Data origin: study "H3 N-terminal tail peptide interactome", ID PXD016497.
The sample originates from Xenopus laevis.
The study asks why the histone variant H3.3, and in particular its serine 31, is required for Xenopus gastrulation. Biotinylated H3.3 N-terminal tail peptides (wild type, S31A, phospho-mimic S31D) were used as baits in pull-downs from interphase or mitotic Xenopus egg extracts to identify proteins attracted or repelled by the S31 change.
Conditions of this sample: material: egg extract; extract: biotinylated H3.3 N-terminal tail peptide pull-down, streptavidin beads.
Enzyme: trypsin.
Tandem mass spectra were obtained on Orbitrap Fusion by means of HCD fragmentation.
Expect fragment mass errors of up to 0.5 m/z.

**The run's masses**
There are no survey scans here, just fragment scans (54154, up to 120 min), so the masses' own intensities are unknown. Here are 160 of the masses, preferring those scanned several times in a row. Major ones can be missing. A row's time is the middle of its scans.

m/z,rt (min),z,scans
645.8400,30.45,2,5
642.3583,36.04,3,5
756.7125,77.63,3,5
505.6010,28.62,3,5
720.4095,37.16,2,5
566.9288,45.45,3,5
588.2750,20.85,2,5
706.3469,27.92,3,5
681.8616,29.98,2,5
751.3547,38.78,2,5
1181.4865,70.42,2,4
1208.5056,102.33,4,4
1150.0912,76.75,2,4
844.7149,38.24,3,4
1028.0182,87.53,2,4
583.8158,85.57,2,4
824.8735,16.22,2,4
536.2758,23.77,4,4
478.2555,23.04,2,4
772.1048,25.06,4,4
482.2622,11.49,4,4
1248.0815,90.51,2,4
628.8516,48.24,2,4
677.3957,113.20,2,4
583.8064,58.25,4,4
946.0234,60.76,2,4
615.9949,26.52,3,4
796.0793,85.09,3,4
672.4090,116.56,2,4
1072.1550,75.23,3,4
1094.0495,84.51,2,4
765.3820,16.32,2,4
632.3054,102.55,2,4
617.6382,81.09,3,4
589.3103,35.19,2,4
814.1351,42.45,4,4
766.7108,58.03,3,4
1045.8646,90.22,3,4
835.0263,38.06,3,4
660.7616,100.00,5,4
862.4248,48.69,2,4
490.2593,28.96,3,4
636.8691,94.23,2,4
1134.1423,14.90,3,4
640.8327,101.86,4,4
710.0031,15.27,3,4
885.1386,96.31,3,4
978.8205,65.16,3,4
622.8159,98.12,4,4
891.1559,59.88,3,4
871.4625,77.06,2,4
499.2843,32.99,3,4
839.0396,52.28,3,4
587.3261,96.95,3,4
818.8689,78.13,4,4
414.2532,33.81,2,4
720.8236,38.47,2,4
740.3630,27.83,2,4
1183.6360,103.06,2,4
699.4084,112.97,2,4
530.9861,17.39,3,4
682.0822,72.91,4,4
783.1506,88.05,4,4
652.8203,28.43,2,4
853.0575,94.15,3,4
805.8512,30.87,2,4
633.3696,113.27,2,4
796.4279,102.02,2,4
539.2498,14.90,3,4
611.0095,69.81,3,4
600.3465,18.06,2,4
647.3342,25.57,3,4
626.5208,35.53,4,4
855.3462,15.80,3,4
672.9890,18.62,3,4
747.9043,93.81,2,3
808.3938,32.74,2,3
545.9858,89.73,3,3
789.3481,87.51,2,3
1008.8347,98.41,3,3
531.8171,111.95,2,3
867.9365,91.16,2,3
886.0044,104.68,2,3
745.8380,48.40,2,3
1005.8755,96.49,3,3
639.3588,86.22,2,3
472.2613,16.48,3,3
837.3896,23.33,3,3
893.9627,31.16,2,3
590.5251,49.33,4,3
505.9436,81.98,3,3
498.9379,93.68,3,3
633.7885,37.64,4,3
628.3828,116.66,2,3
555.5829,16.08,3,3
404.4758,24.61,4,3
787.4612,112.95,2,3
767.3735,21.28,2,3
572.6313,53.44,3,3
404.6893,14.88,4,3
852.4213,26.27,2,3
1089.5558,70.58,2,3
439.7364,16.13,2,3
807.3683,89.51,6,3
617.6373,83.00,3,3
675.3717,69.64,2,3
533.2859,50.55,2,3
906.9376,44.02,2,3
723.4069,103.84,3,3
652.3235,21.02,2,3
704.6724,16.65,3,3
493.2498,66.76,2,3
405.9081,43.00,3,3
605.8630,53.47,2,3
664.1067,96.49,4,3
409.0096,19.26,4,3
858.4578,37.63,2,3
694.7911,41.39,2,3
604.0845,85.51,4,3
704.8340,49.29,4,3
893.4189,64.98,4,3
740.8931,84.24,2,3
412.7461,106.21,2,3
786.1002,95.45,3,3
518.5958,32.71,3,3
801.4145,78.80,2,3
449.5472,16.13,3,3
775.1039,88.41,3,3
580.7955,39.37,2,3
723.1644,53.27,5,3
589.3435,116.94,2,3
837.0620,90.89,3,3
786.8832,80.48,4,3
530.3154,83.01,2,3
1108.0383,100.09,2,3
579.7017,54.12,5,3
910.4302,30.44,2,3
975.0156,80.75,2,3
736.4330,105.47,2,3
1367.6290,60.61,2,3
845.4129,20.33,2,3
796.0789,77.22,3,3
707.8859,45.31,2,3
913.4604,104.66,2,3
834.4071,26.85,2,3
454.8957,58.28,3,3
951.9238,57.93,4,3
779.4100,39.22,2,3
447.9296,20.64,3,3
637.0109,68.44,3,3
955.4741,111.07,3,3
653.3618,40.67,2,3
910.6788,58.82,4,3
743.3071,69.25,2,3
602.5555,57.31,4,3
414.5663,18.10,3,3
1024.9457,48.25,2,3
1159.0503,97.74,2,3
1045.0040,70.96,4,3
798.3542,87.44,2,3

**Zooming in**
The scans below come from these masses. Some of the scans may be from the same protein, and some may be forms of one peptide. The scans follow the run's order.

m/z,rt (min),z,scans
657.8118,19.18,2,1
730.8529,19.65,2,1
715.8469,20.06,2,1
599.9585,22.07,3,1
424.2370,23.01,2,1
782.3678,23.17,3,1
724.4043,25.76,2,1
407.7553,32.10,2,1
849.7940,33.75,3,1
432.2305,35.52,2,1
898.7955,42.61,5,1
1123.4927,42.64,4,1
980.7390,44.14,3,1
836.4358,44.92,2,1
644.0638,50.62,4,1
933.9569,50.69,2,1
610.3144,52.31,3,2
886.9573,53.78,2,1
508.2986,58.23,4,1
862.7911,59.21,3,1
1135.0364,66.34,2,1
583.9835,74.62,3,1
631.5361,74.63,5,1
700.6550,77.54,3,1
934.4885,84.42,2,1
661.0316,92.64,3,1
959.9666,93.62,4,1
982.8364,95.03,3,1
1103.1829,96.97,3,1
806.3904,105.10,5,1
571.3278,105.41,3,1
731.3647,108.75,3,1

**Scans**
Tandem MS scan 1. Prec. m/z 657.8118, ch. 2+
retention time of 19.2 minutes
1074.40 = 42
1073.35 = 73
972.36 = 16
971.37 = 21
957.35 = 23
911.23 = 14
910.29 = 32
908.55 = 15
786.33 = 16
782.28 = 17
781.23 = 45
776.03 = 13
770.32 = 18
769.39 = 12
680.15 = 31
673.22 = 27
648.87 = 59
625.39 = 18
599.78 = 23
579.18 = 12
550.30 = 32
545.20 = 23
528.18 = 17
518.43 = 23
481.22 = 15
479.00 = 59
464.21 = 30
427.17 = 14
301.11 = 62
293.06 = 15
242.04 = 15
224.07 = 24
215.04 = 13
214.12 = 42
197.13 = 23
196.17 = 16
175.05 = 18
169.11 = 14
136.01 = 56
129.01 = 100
What each peak is: {"y9": 1073.35, "precursor-18^2": 648.87, "Y immonium": 136.01, "y7": 781.23, "y9 13C": 1074.40, "a2": 214.12, "y8": 910.29, "y6": 680.15, "y4": 464.21, "b2-18": 224.07, "y1": 175.05, "y9-18^2": 528.18, "y7 13C": 782.28, "b2": 242.04, "y8 13C": 911.23, "y5": 579.18}
Candidate: QLYETTDTSTR (0.99)
Protein: Exportin-7-B (xpo7-b, Q569Z2) (or a close relative)

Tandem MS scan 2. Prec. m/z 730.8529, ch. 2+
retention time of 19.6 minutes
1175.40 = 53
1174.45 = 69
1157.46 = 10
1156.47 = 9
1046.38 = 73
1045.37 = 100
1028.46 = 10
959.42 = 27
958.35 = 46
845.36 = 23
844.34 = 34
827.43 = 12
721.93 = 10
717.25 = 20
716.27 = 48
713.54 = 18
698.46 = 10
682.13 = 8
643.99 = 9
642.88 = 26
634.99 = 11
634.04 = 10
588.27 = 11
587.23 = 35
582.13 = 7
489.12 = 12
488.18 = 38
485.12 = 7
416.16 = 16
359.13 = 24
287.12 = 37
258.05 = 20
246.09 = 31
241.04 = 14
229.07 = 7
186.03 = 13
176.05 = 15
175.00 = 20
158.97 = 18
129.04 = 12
What each peak is: {"y9": 1045.37, "y9 13C": 1046.38, "y10": 1174.45, "y10 13C": 1175.40, "y6": 716.27, "y8": 958.35, "y4": 488.18, "b3": 287.12, "y5": 587.23, "y7": 844.34, "y2": 246.09, "y8 13C": 959.42, "y11-18^2": 642.88, "y3": 359.13, "y7 13C": 845.36, "y6 13C": 717.25, "y1": 175.00, "b2": 158.97, "b4": 416.16, "y4 13C": 489.12, "y5 13C": 588.27, "y10-17": 1157.46, "precursor-18^2": 721.93, "y9-17": 1028.46, "y10-18": 1156.47, "b5-18": 485.12, "y2-17": 229.07}
Candidate: TGQESNQEVEIAR (0.99)
Protein: cAMP-dependent protein kinase type II-alpha regulatory subunit (XELAEV_18025923mg, A0A974D396)

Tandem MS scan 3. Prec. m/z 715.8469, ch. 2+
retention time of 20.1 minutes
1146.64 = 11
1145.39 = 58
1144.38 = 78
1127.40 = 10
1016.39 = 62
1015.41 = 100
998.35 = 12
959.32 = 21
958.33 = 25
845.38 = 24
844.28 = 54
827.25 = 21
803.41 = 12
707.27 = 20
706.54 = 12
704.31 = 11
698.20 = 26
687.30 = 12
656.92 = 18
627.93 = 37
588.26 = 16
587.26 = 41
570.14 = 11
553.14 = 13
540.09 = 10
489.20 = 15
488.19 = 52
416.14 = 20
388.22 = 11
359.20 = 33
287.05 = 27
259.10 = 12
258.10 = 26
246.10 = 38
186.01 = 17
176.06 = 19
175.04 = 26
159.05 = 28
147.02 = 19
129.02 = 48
What each peak is: {"y9": 1015.41, "y10": 1144.38, "y9 13C": 1016.39, "y10 13C": 1145.39, "b8 or y7": 844.28, "y4": 488.19, "y5": 587.26, "y2": 246.10, "y3": 359.20, "b2": 159.05, "b3": 287.05, "b7-17": 698.20, "y1": 175.04, "y8": 958.33, "b8-17": 827.25, "b4": 416.14, "y5 13C": 588.26, "y4 13C": 489.20, "y9-17": 998.35, "b6-17": 570.14, "y10-17": 1127.40}
Candidate: TGQEGNQEVEIAR (0.99)
Protein: a variant or close relative of cAMP-dependent protein kinase type II-alpha regulatory subunit (XELAEV_18025923mg, A0A974D396)

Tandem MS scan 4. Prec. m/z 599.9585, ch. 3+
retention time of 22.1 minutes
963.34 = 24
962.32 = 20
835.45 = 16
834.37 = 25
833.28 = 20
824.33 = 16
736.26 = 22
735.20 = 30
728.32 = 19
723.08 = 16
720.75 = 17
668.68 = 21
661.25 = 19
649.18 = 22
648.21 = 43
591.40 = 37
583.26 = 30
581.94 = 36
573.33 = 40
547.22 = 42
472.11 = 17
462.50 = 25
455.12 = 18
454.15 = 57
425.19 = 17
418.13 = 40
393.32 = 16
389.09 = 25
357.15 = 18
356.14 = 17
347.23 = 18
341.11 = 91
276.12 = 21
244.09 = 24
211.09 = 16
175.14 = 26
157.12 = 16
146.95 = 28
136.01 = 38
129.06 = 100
What each peak is: {"y6": 648.21, "y5": 547.22, "y4": 418.13, "Y immonium": 136.01, "y7": 735.20, "y1": 175.14, "y6 13C": 649.18, "y2": 276.12, "b7": 833.28, "b8": 962.32, "b5": 661.25, "y3": 347.23}
Candidate: VYRIEGDETSTEAATR (0.99)
Protein: DNA-directed RNA polymerases I, II, and III subunit RPABC3 (XELAEV_18029535mg, A0A974HHU5)

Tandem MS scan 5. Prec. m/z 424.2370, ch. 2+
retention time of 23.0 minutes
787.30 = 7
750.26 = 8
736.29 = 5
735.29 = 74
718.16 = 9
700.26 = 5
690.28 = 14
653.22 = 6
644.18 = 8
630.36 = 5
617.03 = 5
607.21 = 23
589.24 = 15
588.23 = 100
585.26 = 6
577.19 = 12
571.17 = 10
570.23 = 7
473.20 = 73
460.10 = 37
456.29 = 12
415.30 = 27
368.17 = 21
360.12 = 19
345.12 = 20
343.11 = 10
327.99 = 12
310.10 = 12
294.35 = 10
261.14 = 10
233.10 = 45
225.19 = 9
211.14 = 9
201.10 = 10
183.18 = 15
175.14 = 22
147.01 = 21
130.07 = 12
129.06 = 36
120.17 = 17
What each peak is: nothing assigned
Candidate: no confident match

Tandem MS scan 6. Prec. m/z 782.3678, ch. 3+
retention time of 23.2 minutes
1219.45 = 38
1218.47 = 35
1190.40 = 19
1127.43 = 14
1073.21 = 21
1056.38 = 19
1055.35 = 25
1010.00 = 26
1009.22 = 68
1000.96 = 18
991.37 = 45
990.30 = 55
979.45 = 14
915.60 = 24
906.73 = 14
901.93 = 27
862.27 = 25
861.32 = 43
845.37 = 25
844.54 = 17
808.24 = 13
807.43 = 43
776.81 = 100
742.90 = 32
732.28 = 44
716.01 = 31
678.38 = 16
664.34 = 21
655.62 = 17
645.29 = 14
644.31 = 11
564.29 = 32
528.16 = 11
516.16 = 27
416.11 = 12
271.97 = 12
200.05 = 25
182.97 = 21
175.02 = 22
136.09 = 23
What each peak is: {"y17^2": 1009.22, "y9": 990.30, "y7": 732.28, "b13^2": 807.43, "y8": 861.32, "b10": 1218.47, "b12^2": 742.90, "y10^2": 564.29, "y18^3": 716.01, "y15^2": 901.93, "y5": 516.16, "y14^2": 845.37, "b9": 1055.35, "y8 13C": 862.27, "b15^2": 915.60, "Y immonium": 136.09, "y1": 175.02, "b2-18": 182.97, "y18^2": 1073.21, "b9 13C": 1056.38, "b11^2": 678.38, "y6": 645.29, "y10": 1127.43, "b17^2": 979.45, "b4": 416.11, "b9^2": 528.16}
Candidate: [+42.0106]-SAQSQIRQNYHEESEAGVNR (0.99)
Protein: Ferritin light chain, oocyte isoform (Q7SXA5)

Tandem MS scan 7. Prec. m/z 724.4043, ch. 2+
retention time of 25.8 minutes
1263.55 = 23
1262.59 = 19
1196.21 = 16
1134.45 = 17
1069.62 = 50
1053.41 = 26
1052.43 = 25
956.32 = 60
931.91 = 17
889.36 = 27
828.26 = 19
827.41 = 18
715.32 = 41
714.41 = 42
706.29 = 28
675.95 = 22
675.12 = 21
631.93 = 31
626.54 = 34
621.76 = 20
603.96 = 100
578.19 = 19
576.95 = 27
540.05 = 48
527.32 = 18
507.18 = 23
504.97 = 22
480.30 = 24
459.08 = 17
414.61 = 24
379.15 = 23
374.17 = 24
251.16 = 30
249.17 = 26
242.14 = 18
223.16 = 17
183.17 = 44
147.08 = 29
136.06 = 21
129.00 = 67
What each peak is: {"y10^2": 603.96, "y8": 956.32, "y9": 1069.62, "y6": 714.41, "y9-17": 1052.43, "y3": 374.17, "y7^2": 414.61, "b3": 379.15, "b2": 242.14, "y7": 827.41}
Candidate: KIHIELPNEQAR (0.99)
Protein: 26S proteasome regulatory subunit 10B (XELAEV_18041232mg, A0A974C227)

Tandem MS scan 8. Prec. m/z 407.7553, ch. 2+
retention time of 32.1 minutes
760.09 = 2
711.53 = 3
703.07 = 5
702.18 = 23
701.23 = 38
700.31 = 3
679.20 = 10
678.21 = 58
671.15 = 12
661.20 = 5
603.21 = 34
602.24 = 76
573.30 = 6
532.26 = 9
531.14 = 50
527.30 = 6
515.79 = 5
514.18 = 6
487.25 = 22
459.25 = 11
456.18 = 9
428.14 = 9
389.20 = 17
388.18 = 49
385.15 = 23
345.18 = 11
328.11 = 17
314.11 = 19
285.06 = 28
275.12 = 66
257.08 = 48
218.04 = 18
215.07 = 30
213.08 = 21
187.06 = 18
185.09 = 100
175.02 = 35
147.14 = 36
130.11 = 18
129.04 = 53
What each peak is: {"a2": 185.09, "y6": 602.24, "y3": 275.12, "y1-18": 129.04, "y4": 388.18, "y3-18": 257.08, "y7": 701.23, "y1": 147.14, "y6 13C": 603.21, "y5": 487.25, "b2": 213.08, "y2": 218.04, "y4 13C": 389.20, "b3": 328.11}
Candidate: IVDVIGAK (0.98)
Protein: cAMP-dependent protein kinase type II-alpha regulatory subunit (XELAEV_18025923mg, A0A974D396)

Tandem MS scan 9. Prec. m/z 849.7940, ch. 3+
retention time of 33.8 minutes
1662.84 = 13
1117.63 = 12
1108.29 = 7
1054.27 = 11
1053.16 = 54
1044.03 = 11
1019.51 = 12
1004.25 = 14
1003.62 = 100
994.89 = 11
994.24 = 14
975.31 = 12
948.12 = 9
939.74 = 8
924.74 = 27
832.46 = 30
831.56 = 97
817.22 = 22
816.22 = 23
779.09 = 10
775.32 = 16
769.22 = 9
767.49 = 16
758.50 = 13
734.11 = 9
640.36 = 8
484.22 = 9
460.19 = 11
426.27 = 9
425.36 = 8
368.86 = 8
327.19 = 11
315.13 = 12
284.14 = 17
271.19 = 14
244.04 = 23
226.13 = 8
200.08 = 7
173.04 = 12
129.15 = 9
What each peak is: {"y19^2": 1003.62, "y15^2": 831.56, "y20^2": 1053.16, "y17^2": 924.74, "y24^3": 816.22, "b3": 244.04, "y2": 284.14, "b4": 315.13, "b2": 173.04, "y18^2": 975.31, "y20-18^2": 1044.03, "y4": 484.22, "b9-18 or y22^3": 769.22, "y1-18": 129.15, "b5-17": 426.27, "b3-18": 226.13, "y21-18^2": 1108.29}
Candidate: TAAAQVGTSVPGSNTQNRPIITVHK (0.90)
Protein: Host cell factor 1 (hcfc1.S, Q640G9)

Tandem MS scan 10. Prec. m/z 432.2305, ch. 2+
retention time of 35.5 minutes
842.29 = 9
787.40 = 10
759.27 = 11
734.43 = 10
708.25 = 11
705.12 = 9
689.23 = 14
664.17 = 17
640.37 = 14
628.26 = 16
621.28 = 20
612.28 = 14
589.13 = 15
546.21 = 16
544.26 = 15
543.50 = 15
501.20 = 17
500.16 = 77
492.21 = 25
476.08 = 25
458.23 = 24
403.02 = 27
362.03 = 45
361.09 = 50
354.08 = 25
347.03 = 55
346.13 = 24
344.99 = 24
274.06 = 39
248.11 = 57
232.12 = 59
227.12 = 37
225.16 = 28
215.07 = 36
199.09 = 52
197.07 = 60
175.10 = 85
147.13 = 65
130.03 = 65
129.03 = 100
What each peak is: {"y1-18": 129.03, "y1": 147.13, "y2": 248.11, "y3": 361.09, "a2": 215.07, "b2-18": 225.16, "b3-18": 354.08, "y4": 492.21, "y5": 621.28, "y6": 734.43}
Candidate: ELEMLTK (0.98)
Protein: Microtubule-associated protein 1S (LOC108713401, A0A1L8HXF7)

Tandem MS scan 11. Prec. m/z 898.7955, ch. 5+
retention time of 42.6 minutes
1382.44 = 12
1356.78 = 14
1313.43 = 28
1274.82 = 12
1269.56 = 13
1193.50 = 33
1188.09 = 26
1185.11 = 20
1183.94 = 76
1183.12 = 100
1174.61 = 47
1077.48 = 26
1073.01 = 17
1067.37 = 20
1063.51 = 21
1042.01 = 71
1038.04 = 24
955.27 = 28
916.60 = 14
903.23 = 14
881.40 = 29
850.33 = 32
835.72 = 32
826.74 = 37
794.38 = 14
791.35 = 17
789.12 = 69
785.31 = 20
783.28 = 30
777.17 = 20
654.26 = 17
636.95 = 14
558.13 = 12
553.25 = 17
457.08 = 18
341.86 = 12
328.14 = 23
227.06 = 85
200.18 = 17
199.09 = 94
What each peak is: {"y20^2": 1183.12, "a2": 199.09, "b2": 227.06, "y20^3": 789.12, "y31^3": 1193.50, "y15^2": 881.40, "y16^2": 955.27, "b3": 328.14, "b19^2": 1063.51, "y5": 654.26, "y6": 791.35, "y4": 553.25, "y13^2": 794.38, "y33^3": 1274.82}
Candidate: LITPEDDETDEVRQSPATQPDEDFSSNHENSSQHTTYNR (0.90)
Protein: Protein VAC14 homolog (vac14, Q68F38)

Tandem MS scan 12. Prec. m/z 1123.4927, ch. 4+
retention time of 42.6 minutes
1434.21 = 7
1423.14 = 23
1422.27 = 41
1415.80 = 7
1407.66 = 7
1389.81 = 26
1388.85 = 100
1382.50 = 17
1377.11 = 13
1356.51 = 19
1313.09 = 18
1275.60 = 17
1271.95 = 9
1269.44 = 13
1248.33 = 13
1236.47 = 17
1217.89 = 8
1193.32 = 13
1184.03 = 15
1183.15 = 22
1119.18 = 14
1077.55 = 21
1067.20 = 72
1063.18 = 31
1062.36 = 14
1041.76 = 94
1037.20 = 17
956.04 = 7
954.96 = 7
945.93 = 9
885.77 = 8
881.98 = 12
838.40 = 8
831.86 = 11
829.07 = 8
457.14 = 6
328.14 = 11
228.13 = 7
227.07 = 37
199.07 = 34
What each peak is: {"y36^3": 1388.85, "y37^3": 1422.27, "b2": 227.07, "a2": 199.07, "b19^2": 1063.18, "y18^2": 1077.55, "y24^2": 1382.50, "precursor-18^4": 1119.18, "y15^2": 881.98, "b3": 328.14, "y14^2": 838.40, "b8^2": 457.14}
Candidate: LITPEDDETDEVRQSPATQPDEDFSSN[+0.9840]HENSSQHTTYNR (0.20); or LITPEDDETDEVRQSPATQPDEDFSSNHENSSQHTTYN[+0.9840]R (0.15); or LITPEDDETDEVRQSPATQPDEDFSSNHEN[+0.9840]SSQHTTYNR (0.15); or LITPEDDETDEVRQSPATQPDEDFSSNHENSSQ[+0.9840]HTTYNR (0.10); or another sequence or form (0.40)
Protein: Protein VAC14 homolog (vac14, Q68F38), if the peptide is right

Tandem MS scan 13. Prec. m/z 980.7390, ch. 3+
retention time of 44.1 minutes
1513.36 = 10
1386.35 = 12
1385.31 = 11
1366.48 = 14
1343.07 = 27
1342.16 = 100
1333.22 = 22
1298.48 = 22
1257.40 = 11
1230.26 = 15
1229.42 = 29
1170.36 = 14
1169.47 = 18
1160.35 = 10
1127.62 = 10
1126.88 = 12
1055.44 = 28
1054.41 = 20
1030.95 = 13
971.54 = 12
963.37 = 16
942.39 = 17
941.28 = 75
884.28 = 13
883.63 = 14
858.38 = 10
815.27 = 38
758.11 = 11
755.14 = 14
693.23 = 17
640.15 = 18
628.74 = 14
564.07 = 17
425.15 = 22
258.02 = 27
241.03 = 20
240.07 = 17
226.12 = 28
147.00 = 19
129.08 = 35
What each peak is: {"y23^2": 1342.16, "y8": 941.28, "y1-18": 129.08, "y21^2": 1229.42, "b2": 258.02, "y3": 425.15, "y11": 1298.48, "y23-18^2": 1333.22, "b2-17": 241.03, "y9": 1054.41, "y1": 147.00, "y10": 1169.47, "y5": 640.15, "y8 13C": 942.39, "b12^2": 693.23, "b2-18": 240.07, "y6": 755.14, "y10 13C": 1170.36, "b12-18": 1366.48, "b11^2": 628.74, "y7": 884.28}
Candidate: EQPQGSRDNNEEEEEDIGEDSQFMK (0.99)
Protein: Claspin (clspn, Q9DF50)

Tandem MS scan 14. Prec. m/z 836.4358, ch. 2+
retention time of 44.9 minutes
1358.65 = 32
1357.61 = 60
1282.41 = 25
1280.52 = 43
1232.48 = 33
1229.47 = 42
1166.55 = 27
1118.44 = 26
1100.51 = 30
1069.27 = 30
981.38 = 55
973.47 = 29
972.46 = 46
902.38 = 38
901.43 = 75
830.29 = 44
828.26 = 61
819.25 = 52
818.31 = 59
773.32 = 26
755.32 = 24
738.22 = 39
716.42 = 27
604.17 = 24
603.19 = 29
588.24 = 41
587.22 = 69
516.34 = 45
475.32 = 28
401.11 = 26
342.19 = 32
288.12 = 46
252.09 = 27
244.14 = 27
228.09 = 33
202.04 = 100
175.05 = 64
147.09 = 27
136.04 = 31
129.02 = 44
What each peak is: {"b2": 202.04, "y8": 901.43, "y13": 1357.61, "y9": 972.46, "y1-18": 129.02, "y7": 830.29, "y11": 1229.47, "y8 13C": 902.38, "y13 13C": 1358.65, "b11": 1069.27, "y10": 1100.51, "y5": 603.19, "y9 13C": 973.47, "y4": 475.32, "y6": 716.42, "y1": 147.09}
Candidate: SNIGAEQAANIQQLSK (0.99)
Protein: Host cell factor 1 (hcfc1.S, Q640G9)

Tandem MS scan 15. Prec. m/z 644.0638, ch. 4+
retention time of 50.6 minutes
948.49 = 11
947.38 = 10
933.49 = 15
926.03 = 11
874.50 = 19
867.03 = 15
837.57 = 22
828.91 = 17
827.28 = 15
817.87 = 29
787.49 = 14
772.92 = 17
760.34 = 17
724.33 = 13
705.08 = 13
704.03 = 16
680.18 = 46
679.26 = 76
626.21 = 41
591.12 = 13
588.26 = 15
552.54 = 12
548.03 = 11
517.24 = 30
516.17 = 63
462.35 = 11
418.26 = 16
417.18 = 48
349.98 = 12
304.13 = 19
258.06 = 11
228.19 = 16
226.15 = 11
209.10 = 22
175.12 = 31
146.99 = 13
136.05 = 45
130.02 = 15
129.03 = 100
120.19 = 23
What each peak is: {"y5": 679.26, "y4": 516.17, "y3": 417.18, "Y immonium": 136.05, "y1": 175.12, "b15^2": 817.87, "F immonium": 120.19, "y3^2": 209.10, "b16^2": 874.50, "y2": 304.13, "b14^2": 760.34, "y3 13C": 418.26, "b2": 228.19, "b10^2": 588.26}
Candidate: VKPQEHVIDQGDDGDNFYVIER (0.99)
Protein: a variant or close relative of cAMP-dependent protein kinase type II-alpha regulatory subunit (XELAEV_18025923mg, A0A974D396)

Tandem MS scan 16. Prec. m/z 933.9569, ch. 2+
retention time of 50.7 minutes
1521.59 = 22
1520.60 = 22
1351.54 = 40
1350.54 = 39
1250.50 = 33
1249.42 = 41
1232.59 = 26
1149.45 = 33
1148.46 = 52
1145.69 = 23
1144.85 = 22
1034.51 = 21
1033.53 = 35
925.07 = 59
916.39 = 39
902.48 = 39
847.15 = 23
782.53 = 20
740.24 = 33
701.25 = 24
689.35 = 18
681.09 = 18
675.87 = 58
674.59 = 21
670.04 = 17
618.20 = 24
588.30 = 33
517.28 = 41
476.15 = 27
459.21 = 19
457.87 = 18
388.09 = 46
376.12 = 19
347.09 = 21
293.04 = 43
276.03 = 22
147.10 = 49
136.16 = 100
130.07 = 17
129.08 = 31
What each peak is: {"Y immonium": 136.16, "precursor-18^2": 925.07, "y12^2": 675.87, "y10": 1148.46, "y1": 147.10, "b3": 388.09, "b4 or y9^2": 517.28, "y11": 1249.42, "y12 13C": 1351.54, "y12": 1350.54, "y9": 1033.53, "y13^2": 740.24, "y5": 588.30, "y10 13C": 1149.45, "y11 13C": 1250.50, "y1-18": 129.08, "y11-17": 1232.59, "b6-18": 701.25, "b5": 618.20, "y2": 276.03, "b13": 1520.60, "b13 13C": 1521.59, "y3": 347.09, "y9 13C": 1034.51, "y8-18^2": 457.87}
Candidate: [-17.0265]-QLYETTDTSTRLQAEK (0.99)
Protein: Exportin-7-B (xpo7-b, Q569Z2) (or a close relative)

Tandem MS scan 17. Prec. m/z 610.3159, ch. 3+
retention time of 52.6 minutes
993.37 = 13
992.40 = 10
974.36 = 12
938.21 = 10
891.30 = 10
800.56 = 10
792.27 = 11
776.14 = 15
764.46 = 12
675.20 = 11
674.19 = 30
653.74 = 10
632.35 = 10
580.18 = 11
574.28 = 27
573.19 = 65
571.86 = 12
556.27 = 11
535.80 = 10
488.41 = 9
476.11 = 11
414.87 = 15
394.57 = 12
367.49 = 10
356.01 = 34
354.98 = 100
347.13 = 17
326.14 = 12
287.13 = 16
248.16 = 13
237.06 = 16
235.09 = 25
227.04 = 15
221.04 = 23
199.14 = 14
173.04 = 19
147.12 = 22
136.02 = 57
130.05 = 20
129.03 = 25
What each peak is: {"y5": 573.19, "Y immonium": 136.02, "y6": 674.19, "y5 13C": 574.28, "y1-18": 129.03, "y1": 147.12, "b2": 173.04, "y3": 347.13, "y5^2": 287.13, "y2": 248.16, "y13^2": 764.46, "y6 13C": 675.20, "y4": 476.11, "y5-17": 556.27, "b9": 992.40, "b8": 891.30}
Candidate: ATEPHLLETYTPEVTK (0.99)
Protein: Exportin-7-B (xpo7-b, Q569Z2) (or a close relative)

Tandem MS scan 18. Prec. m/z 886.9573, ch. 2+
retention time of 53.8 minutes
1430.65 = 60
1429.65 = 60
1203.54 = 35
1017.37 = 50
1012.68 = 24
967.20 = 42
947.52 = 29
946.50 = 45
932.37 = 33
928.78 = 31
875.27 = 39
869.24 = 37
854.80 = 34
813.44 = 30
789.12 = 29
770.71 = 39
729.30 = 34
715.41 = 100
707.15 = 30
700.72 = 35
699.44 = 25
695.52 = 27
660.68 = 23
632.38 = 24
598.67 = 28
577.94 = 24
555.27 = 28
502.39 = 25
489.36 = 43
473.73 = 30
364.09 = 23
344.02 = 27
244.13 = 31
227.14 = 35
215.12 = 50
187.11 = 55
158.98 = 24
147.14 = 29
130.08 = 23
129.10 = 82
What each peak is: {"y13^2": 715.41, "y1-18": 129.10, "y13 13C": 1430.65, "y13": 1429.65, "a2": 187.11, "y10": 1017.37, "b2": 215.12, "y9": 946.50, "y8": 875.27, "y11": 1203.54, "y9^2": 473.73, "y9 13C": 947.52, "y1": 147.14, "b3": 344.02, "y5": 632.38, "W immonium": 158.98}
Candidate: TLEPEWAAAATEVKEK (0.99)
Protein: Protein disulfide-isomerase A6 (pdia6.S, Q7ZWN2)

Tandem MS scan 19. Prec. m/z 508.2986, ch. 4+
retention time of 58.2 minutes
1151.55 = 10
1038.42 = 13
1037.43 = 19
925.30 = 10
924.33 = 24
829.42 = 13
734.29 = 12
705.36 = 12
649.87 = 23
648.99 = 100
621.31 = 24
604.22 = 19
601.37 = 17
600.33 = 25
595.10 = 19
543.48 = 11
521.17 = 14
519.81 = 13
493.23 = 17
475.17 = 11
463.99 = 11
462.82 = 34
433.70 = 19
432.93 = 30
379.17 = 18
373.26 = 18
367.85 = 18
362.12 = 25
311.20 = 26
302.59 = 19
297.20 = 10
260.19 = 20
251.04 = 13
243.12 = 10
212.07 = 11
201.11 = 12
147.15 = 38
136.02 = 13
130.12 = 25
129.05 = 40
What each peak is: {"y11^2": 648.99, "y1-18": 129.05, "y1": 147.15, "y11^3": 432.93, "b5^2": 311.20, "y10^2": 600.33, "b3-17": 362.12, "b5": 621.31, "y2": 260.19, "b6^2": 367.85, "y3": 373.26, "b3": 379.17, "y5": 601.37, "b14^2": 829.42, "b6": 734.29, "y12^2": 705.36, "y9^2": 543.48, "y2-17": 243.12}
Candidate: KIHIELPNEQARLDILK (0.99)
Protein: 26S proteasome regulatory subunit 10B (XELAEV_18041232mg, A0A974C227)

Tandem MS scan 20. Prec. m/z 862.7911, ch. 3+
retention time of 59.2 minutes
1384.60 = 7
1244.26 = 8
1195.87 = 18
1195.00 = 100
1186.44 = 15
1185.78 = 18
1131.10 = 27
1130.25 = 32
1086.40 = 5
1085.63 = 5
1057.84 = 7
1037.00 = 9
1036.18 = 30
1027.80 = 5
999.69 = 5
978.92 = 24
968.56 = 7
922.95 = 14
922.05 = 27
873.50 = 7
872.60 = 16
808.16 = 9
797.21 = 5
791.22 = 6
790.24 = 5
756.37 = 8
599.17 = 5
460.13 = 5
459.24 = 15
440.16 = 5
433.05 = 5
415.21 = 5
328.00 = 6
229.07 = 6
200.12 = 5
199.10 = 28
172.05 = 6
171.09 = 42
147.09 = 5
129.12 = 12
What each peak is: {"y22^2": 1195.00, "a2": 171.09, "y21^2": 1130.25, "y19^2": 1036.18, "b2": 199.10, "y17^2": 922.05, "y18^2": 978.92, "y22-18^2": 1185.78, "y16^2": 872.60, "y4": 459.24, "y1-18": 129.12, "y15^2": 808.16, "y23^2": 1244.26, "b3": 328.00, "y4 13C": 460.13, "y1": 147.09}
Candidate: VVEGMDIVENLDRLGSQSGKPSKK (0.90)
Protein: Peptidyl-prolyl cis-trans isomerase (ppia.S, Q8AVP8)

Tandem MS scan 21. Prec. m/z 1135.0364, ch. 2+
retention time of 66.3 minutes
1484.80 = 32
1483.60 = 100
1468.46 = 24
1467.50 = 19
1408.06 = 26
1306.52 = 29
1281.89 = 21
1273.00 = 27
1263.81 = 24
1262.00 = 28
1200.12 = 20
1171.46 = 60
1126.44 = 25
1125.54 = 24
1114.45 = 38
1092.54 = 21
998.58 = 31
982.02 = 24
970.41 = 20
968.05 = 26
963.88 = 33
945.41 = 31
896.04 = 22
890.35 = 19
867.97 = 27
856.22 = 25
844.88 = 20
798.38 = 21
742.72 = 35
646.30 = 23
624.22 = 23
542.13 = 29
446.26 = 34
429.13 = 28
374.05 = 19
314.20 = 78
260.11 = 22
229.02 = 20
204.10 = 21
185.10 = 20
What each peak is: {"y13": 1483.60, "b3": 314.20, "y10": 1171.46, "y9": 1114.45, "y13^2": 742.72, "y3": 446.26, "b5": 542.13, "y3-17": 429.13, "y2": 260.11, "b9": 970.41, "b2": 185.10}
Candidate: IAEVEEDPSQGPQANEEWLK (0.90)
Protein: Microtubule-associated protein 1S (LOC108713401, A0A1L8HXF7)

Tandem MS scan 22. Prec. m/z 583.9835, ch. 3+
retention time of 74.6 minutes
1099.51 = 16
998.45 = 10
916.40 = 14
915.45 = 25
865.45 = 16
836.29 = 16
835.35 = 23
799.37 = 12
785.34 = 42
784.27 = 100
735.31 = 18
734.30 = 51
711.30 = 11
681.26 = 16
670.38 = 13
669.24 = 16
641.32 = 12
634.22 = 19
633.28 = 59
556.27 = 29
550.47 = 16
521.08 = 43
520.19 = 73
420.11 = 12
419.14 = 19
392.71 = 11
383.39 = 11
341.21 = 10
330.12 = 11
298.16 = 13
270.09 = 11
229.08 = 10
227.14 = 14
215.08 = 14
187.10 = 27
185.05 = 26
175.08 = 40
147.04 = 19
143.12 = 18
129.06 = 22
What each peak is: {"b8": 784.27, "y4": 520.19, "y5": 633.28, "y6": 734.30, "b8 13C": 785.34, "y1": 175.08, "b6": 556.27, "b9": 915.45, "y7": 835.35, "b2": 129.06, "y3": 419.14, "y5 13C": 634.22, "y6 13C": 735.31, "y7 13C": 836.29, "b7": 669.24, "b11-18": 1099.51, "b9 13C": 916.40, "a7": 641.32, "b8^2": 392.71, "b10-18": 998.45}
Candidate: AGTRVALDMTTLTIMR (0.99)
Protein: 26S proteasome regulatory subunit 10B (XELAEV_18041232mg, A0A974C227)

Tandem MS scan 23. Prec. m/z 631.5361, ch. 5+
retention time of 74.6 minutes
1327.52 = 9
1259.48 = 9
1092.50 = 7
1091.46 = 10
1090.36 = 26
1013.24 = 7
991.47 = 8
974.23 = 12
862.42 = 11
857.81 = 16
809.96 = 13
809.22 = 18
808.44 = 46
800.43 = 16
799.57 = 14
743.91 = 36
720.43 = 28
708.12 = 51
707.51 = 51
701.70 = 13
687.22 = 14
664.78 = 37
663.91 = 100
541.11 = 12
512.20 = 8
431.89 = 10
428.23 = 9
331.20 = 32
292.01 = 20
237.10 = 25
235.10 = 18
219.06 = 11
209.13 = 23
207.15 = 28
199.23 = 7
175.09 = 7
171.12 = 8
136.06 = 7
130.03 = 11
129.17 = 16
What each peak is: {"b12^2": 663.91, "y15^2": 808.44, "y14^2": 743.91, "y3": 331.20, "b13^2": 720.43, "b2": 237.10, "a2": 209.13, "y1-18": 129.17, "y8-18": 800.43, "y16^2": 857.81, "y13^2": 687.22, "y15-18^2": 799.57, "b10^2": 541.11, "b27^3": 974.23, "b2-18": 219.06, "y12": 1259.48, "b9^2 or a5": 512.20}
Candidate: HVVFGRVVEGMDIVENLDRLGSQSGKPSK (0.90)
Protein: Peptidyl-prolyl cis-trans isomerase (ppia.S, Q8AVP8)

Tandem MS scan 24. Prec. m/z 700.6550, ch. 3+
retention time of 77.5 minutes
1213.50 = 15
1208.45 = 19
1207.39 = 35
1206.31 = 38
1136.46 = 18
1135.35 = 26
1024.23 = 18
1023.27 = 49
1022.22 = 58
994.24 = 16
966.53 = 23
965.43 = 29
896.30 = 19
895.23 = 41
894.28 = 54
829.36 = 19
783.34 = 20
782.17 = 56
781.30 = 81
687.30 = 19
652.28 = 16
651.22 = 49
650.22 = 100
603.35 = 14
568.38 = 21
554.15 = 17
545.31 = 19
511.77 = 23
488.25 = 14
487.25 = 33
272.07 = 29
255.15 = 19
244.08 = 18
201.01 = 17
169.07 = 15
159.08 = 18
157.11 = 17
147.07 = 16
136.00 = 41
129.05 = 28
What each peak is: {"y5": 650.22, "y6": 781.30, "b9": 1022.22, "y7": 894.28, "y5 13C": 651.22, "Y immonium": 136.00, "b11": 1206.31, "y4": 487.25, "y8": 965.43, "y2": 272.07, "b10": 1135.35, "b9^2": 511.77, "y8 13C": 966.53, "b10^2": 568.38, "b4": 545.31, "b10 13C": 1136.46, "y4^2": 244.08, "y1-18": 157.11, "y4 13C": 488.25}
Candidate: YDEHGSFGELALMYNTPR (0.99)
Protein: cAMP-dependent protein kinase type II-alpha regulatory subunit (XELAEV_18025923mg, A0A974D396)

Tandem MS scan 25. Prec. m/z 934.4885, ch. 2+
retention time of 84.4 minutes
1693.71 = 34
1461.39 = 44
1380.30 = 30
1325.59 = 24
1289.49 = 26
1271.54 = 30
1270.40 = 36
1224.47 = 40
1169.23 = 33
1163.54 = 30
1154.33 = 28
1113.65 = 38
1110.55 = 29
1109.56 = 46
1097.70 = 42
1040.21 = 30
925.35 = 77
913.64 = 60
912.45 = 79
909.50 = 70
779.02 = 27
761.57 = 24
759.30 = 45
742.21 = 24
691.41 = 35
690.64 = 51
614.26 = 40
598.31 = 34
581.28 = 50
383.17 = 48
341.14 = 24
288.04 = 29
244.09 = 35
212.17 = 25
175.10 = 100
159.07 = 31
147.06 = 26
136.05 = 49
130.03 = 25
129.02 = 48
What each peak is: {"y1": 175.10, "precursor-18^2": 925.35, "y8": 909.50, "y12^2": 690.64, "y10": 1109.56, "b6": 759.30, "y11": 1224.47, "b11": 1270.40, "b15": 1693.71, "y5": 598.31, "b10": 1169.23, "b11 13C": 1271.54, "b2": 288.04, "y10 13C": 1110.55, "b6-17": 742.21, "b3-18": 341.14}
Candidate: [+42.0106]-MNAERDLSPLTPNIVR (0.99)
Protein: Protein VAC14 homolog (vac14, Q68F38)

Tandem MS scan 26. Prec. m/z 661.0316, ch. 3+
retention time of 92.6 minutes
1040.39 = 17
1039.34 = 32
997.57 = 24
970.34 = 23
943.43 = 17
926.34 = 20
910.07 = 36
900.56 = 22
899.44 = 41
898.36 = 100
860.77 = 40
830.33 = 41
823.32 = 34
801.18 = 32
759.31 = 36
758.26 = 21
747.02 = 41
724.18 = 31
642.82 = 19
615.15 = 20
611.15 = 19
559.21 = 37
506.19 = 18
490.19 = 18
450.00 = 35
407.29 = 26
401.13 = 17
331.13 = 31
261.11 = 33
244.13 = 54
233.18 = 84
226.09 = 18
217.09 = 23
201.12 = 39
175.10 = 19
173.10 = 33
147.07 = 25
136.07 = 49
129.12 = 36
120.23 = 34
What each peak is: {"y8": 898.36, "a2": 233.18, "y2": 244.13, "y8 13C": 899.44, "y15^2 or b15-18^2": 860.77, "y1-18": 129.12, "y8^2": 450.00, "F immonium": 120.23, "b2": 261.11, "y1": 147.07, "y9": 997.57, "y2-18": 226.09, "y9-18^2": 490.19, "y7^2": 401.13}
Candidate: IFTDEQHLVPPLVTFPK (0.90)
Protein: protein SSUH2 homolog isoform X1 (ssuh2.L, A0A1L8GPH4)

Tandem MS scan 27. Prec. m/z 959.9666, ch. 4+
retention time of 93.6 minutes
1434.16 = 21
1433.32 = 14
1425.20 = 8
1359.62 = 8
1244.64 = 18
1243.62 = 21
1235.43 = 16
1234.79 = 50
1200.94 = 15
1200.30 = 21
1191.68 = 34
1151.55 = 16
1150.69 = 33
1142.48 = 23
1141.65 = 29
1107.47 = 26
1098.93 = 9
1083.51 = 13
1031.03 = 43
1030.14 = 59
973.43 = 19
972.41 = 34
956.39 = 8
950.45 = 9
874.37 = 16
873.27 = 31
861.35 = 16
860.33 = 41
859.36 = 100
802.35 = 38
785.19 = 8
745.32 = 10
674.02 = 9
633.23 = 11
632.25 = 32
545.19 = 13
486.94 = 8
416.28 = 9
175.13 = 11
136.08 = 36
What each peak is: {"y8": 859.36, "b17^2": 1030.14, "b22-18^2": 1234.79, "y8 13C": 860.33, "y7": 802.35, "Y immonium": 136.08, "y9": 972.41, "b20^2": 1150.69, "y5": 632.25, "b7": 873.27, "b20-18^2": 1141.65, "b19^2": 1107.47, "b22^2": 1243.62, "y26^2": 1434.16, "b21^2": 1200.30, "y9 13C": 973.43, "b7 13C": 874.37, "b25^2": 1433.32, "y4": 545.19, "b9": 1083.51, "y5 13C": 633.23, "y1": 175.13, "y6": 745.32, "y3": 416.28, "y26-18^2": 1425.20, "y9^2": 486.94, "y26^3": 956.39, "b24-18^2": 1359.62}
Candidate: YLPREVDPLVYNMSHEDPGSVSYSEIGGLSEQIR (0.90)
Protein: 26S proteasome regulatory subunit 10B (XELAEV_18041232mg, A0A974C227)

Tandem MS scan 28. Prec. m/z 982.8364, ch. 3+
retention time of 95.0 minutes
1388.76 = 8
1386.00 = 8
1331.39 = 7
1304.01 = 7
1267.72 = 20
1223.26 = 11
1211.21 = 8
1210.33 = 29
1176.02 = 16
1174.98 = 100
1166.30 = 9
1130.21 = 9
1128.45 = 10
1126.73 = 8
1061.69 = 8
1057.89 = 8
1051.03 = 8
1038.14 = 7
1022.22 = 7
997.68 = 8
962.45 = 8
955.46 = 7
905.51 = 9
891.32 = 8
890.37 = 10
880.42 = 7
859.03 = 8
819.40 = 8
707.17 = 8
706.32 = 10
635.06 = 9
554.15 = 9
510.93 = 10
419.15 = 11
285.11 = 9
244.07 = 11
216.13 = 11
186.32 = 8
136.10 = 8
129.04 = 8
What each peak is: {"y22^2": 1174.98, "y23^2": 1210.33, "y2-18": 216.13, "y4": 419.15, "y9": 890.37, "y7": 706.32, "b3": 285.11, "y18^2": 962.45, "y1-18": 129.04, "y20^2": 1061.69, "y26^2": 1388.76, "y8": 819.40, "y19^2": 997.68, "b18^2": 955.46}
Candidate: VANENAPEQALRPAFLSTFALATDQGSK (0.99)
Protein: Ragulator complex protein LAMTOR3-A (lamtor3-a, Q7T0V2)

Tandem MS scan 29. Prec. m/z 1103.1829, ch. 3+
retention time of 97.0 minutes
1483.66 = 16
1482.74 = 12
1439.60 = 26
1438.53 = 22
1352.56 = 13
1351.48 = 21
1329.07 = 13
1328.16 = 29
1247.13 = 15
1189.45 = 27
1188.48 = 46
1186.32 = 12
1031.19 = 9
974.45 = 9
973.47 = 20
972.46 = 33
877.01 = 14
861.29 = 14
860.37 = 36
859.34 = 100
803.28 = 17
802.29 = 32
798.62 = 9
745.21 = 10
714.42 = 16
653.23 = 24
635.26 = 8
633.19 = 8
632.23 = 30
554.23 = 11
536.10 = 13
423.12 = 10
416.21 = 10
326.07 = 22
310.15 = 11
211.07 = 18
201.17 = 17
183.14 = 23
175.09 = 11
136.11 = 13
Compared with scan 27, the neutral mass is about 529.31 Da lighter. Recurring here: scan 27's y1, y3, y5, y6, y7, y8 and y9. Shifted by that mass: that scan's b9 to 554.23 (b5 here).
What each peak is: {"y8": 859.34, "y11": 1188.48, "y8 13C": 860.37, "y9": 972.46, "y7": 802.29, "y5": 632.23, "y24^2": 1328.16, "b6": 653.23, "y13": 1438.53, "b3-18": 326.07, "y12": 1351.48, "y9 13C": 973.47, "b2-18": 211.07, "y7 13C": 803.28, "b16-18^2": 877.01, "Y immonium": 136.11, "b5-18": 536.10, "y12 13C": 1352.56, "y27^2": 1482.74, "b5": 554.23, "y1": 175.09, "b4-18": 423.12, "y3": 416.21, "y6": 745.21, "y5 13C": 633.19, "b6-18": 635.26}
Candidate: EVDPLVYNMSHEDPGSVSYSEIGGLSEQIR (0.90)
Protein: 26S proteasome regulatory subunit 10B (XELAEV_18041232mg, A0A974C227)

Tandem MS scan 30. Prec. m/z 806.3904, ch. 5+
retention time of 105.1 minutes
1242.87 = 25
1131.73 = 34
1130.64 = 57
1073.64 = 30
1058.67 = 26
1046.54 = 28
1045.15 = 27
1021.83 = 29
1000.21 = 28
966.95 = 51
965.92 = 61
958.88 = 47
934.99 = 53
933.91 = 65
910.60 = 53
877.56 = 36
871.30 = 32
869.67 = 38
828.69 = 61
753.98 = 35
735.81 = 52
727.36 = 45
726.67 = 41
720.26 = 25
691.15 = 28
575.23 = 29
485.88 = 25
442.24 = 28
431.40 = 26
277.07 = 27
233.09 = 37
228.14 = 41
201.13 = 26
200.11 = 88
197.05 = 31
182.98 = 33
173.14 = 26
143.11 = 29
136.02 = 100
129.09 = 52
What each peak is: {"Y immonium": 136.02, "a2": 200.11, "y21^2": 1130.64, "y25^3": 910.60, "y1-18": 129.09, "b2": 228.14, "y24^3": 877.56, "y21^3": 753.98, "y28^3": 1021.83, "y10": 1058.67, "y4": 431.40, "b6-18": 720.26, "b33^3 or y23-17^2": 1242.87}
Candidate: NIFESFIDYVAVEQLDGDNKYDAGEHGLQEAEKGVK (0.90)
Protein: Ubiquitin carboxyl-terminal hydrolase 7 (usp7.L, A0A8J0TWX8)

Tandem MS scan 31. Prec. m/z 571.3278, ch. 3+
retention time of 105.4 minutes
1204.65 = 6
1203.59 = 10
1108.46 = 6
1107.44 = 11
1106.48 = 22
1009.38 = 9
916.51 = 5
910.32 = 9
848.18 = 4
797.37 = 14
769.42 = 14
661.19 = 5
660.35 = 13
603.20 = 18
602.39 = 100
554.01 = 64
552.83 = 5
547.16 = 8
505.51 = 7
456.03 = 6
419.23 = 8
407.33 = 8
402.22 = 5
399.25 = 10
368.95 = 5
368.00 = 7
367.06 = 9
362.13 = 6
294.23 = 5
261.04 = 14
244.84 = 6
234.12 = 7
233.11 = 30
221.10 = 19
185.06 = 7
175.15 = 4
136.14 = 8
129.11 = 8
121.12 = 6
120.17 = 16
What each peak is: {"y10^2": 602.39, "y9^2": 554.01, "a2": 233.11, "y9": 1106.48, "F immonium": 120.17, "b2": 261.04, "b13^2": 769.42, "y6": 797.37, "y5": 660.35, "y9 13C": 1107.44, "y10": 1203.59, "y6^2": 399.25, "y7": 910.32, "y8": 1009.38, "y3": 419.23, "y4": 547.16, "y8^2": 505.51, "b3": 362.13, "y7^2": 456.03, "y10 13C": 1204.65, "y5 13C": 661.19, "y1": 175.15}
Candidate: FLTFPPVLHLQLMR (0.99)
Protein: Ubiquitin carboxyl-terminal hydrolase 7 (usp7.L, A0A8J0TWX8)

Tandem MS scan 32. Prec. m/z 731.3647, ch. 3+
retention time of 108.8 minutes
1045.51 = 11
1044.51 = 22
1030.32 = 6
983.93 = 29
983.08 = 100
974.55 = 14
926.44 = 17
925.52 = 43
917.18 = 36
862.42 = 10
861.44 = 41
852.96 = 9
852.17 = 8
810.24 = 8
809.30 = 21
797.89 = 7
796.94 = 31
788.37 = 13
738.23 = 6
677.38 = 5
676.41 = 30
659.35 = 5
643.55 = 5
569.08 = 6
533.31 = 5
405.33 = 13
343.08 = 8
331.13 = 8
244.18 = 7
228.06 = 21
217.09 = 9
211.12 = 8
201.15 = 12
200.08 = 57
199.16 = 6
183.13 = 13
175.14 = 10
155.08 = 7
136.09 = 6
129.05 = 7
What each peak is: {"y16^2": 983.08, "a2": 200.08, "y15^2": 925.52, "y14^2": 861.44, "y13^2": 796.94, "y11^2": 676.41, "y6": 809.30, "b2": 228.06, "y13-17^2 or y13-18^2": 788.37, "y6^2": 405.33, "y1": 175.14, "b2-17": 211.12, "y6 13C": 810.24, "y2": 331.13, "b3": 343.08, "y5": 738.23}
Candidate: NLDQEQLSQVLDAMFERR (0.99)
Protein: cAMP-dependent protein kinase type II-alpha regulatory subunit (XELAEV_18025923mg, A0A974D396)

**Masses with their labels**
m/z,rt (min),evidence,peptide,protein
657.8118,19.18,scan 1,QLYETTDTSTR,xpo7-b (or a close relative)
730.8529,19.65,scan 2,TGQESNQEVEIAR,cAMP-dependent protein kinase type II-alpha regulatory subunit (A0A974D396)
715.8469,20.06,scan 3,TGQEGNQEVEIAR,a variant or close relative of cAMP-dependent protein kinase type II-alpha regulatory subunit (A0A974D396)
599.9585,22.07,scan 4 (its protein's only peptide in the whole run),VYRIEGDETSTEAATR,"DNA-directed RNA polymerases I, II, and III subunit RPABC3 (A0A974HHU5) (rests on one peptide)"
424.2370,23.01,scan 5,unassigned,-
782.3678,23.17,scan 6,[+42.0106]-SAQSQIRQNYHEESEAGVNR,"Ferritin light chain, oocyte isoform (Q7SXA5)"
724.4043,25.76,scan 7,KIHIELPNEQAR,26S proteasome regulatory subunit 10B (A0A974C227)
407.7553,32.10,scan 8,IVDVIGAK,cAMP-dependent protein kinase type II-alpha regulatory subunit (A0A974D396)
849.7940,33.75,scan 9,TAAAQVGTSVPGSNTQNRPIITVHK,hcfc1.S
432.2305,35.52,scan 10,ELEMLTK,Microtubule-associated protein 1S (A0A1L8HXF7)
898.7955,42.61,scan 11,LITPEDDETDEVRQSPATQPDEDFSSNHENSSQHTTYNR,vac14
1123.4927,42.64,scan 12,LITPEDDETDEVRQSPATQPDEDFSSN[+0.9840]HENSSQHTTYNR (only a guess),"vac14, if the peptide is right"
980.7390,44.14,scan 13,EQPQGSRDNNEEEEEDIGEDSQFMK,clspn
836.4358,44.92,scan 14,SNIGAEQAANIQQLSK,hcfc1.S
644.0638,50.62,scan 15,VKPQEHVIDQGDDGDNFYVIER,a variant or close relative of cAMP-dependent protein kinase type II-alpha regulatory subunit (A0A974D396)
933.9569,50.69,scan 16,[-17.0265]-QLYETTDTSTRLQAEK,xpo7-b (or a close relative)
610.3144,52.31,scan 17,ATEPHLLETYTPEVTK,xpo7-b (or a close relative)
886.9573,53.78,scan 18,TLEPEWAAAATEVKEK,pdia6.S
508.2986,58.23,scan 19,KIHIELPNEQARLDILK,26S proteasome regulatory subunit 10B (A0A974C227)
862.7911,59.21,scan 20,VVEGMDIVENLDRLGSQSGKPSKK,ppia.S
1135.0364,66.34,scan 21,IAEVEEDPSQGPQANEEWLK,Microtubule-associated protein 1S (A0A1L8HXF7)
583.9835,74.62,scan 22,AGTRVALDMTTLTIMR,26S proteasome regulatory subunit 10B (A0A974C227)
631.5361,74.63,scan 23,HVVFGRVVEGMDIVENLDRLGSQSGKPSK,ppia.S
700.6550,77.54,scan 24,YDEHGSFGELALMYNTPR,cAMP-dependent protein kinase type II-alpha regulatory subunit (A0A974D396)
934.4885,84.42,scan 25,[+42.0106]-MNAERDLSPLTPNIVR,vac14
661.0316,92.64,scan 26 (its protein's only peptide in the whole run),IFTDEQHLVPPLVTFPK,ssuh2.L (rests on one peptide)
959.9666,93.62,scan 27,YLPREVDPLVYNMSHEDPGSVSYSEIGGLSEQIR,26S proteasome regulatory subunit 10B (A0A974C227)
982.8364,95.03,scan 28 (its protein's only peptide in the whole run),VANENAPEQALRPAFLSTFALATDQGSK,lamtor3-a (rests on one peptide)
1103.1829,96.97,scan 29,EVDPLVYNMSHEDPGSVSYSEIGGLSEQIR,26S proteasome regulatory subunit 10B (A0A974C227)
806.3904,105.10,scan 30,NIFESFIDYVAVEQLDGDNKYDAGEHGLQEAEKGVK,usp7.L
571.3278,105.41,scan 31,FLTFPPVLHLQLMR,usp7.L
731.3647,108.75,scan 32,NLDQEQLSQVLDAMFERR,cAMP-dependent protein kinase type II-alpha regulatory subunit (A0A974D396)

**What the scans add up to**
- Scans 1, 16 and 17: 3 peptides of Exportin-7-B (xpo7-b, Q569Z2). These scans cover residues 17-32 and 396-411 of its 1087 residues. Each could also come from a close relative.
- Scans 2, 3, 8, 15, 24 and 32: 6 peptides of cAMP-dependent protein kinase type II-alpha regulatory subunit (XELAEV_18025923mg, A0A974D396) or of its close relatives.
- Scans 7, 19, 22, 27 and 29: 5 peptides of 26S proteasome regulatory subunit 10B (XELAEV_18041232mg, A0A974C227). These scans cover residues 108-157 and 312-328 of its 403 residues.
- Scans 9 and 14: 2 peptides of Host cell factor 1 (hcfc1.S, Q640G9). These scans cover residues 608-632 and 1365-1380 of its 2101 residues.
- Scans 10 and 21: 2 peptides of Microtubule-associated protein 1S (LOC108713401, A0A1L8HXF7). These scans cover residues 304-323 and 409-415 of its 1315 residues.
- Scans 11 and 25: 2 peptides of Protein VAC14 homolog (vac14, Q68F38). These scans cover residues 1-16 and 331-369 of its 782 residues. Scan 12 may belong here too.
- Scans 20 and 23: 2 peptides of Peptidyl-prolyl cis-trans isomerase (ppia.S, Q8AVP8). These scans cover residues 126-155 of its 164 residues.
- Scans 30 and 31: 2 peptides of Ubiquitin carboxyl-terminal hydrolase 7 (usp7.L, A0A8J0TWX8). These scans cover residues 361-410 of its 1126 residues.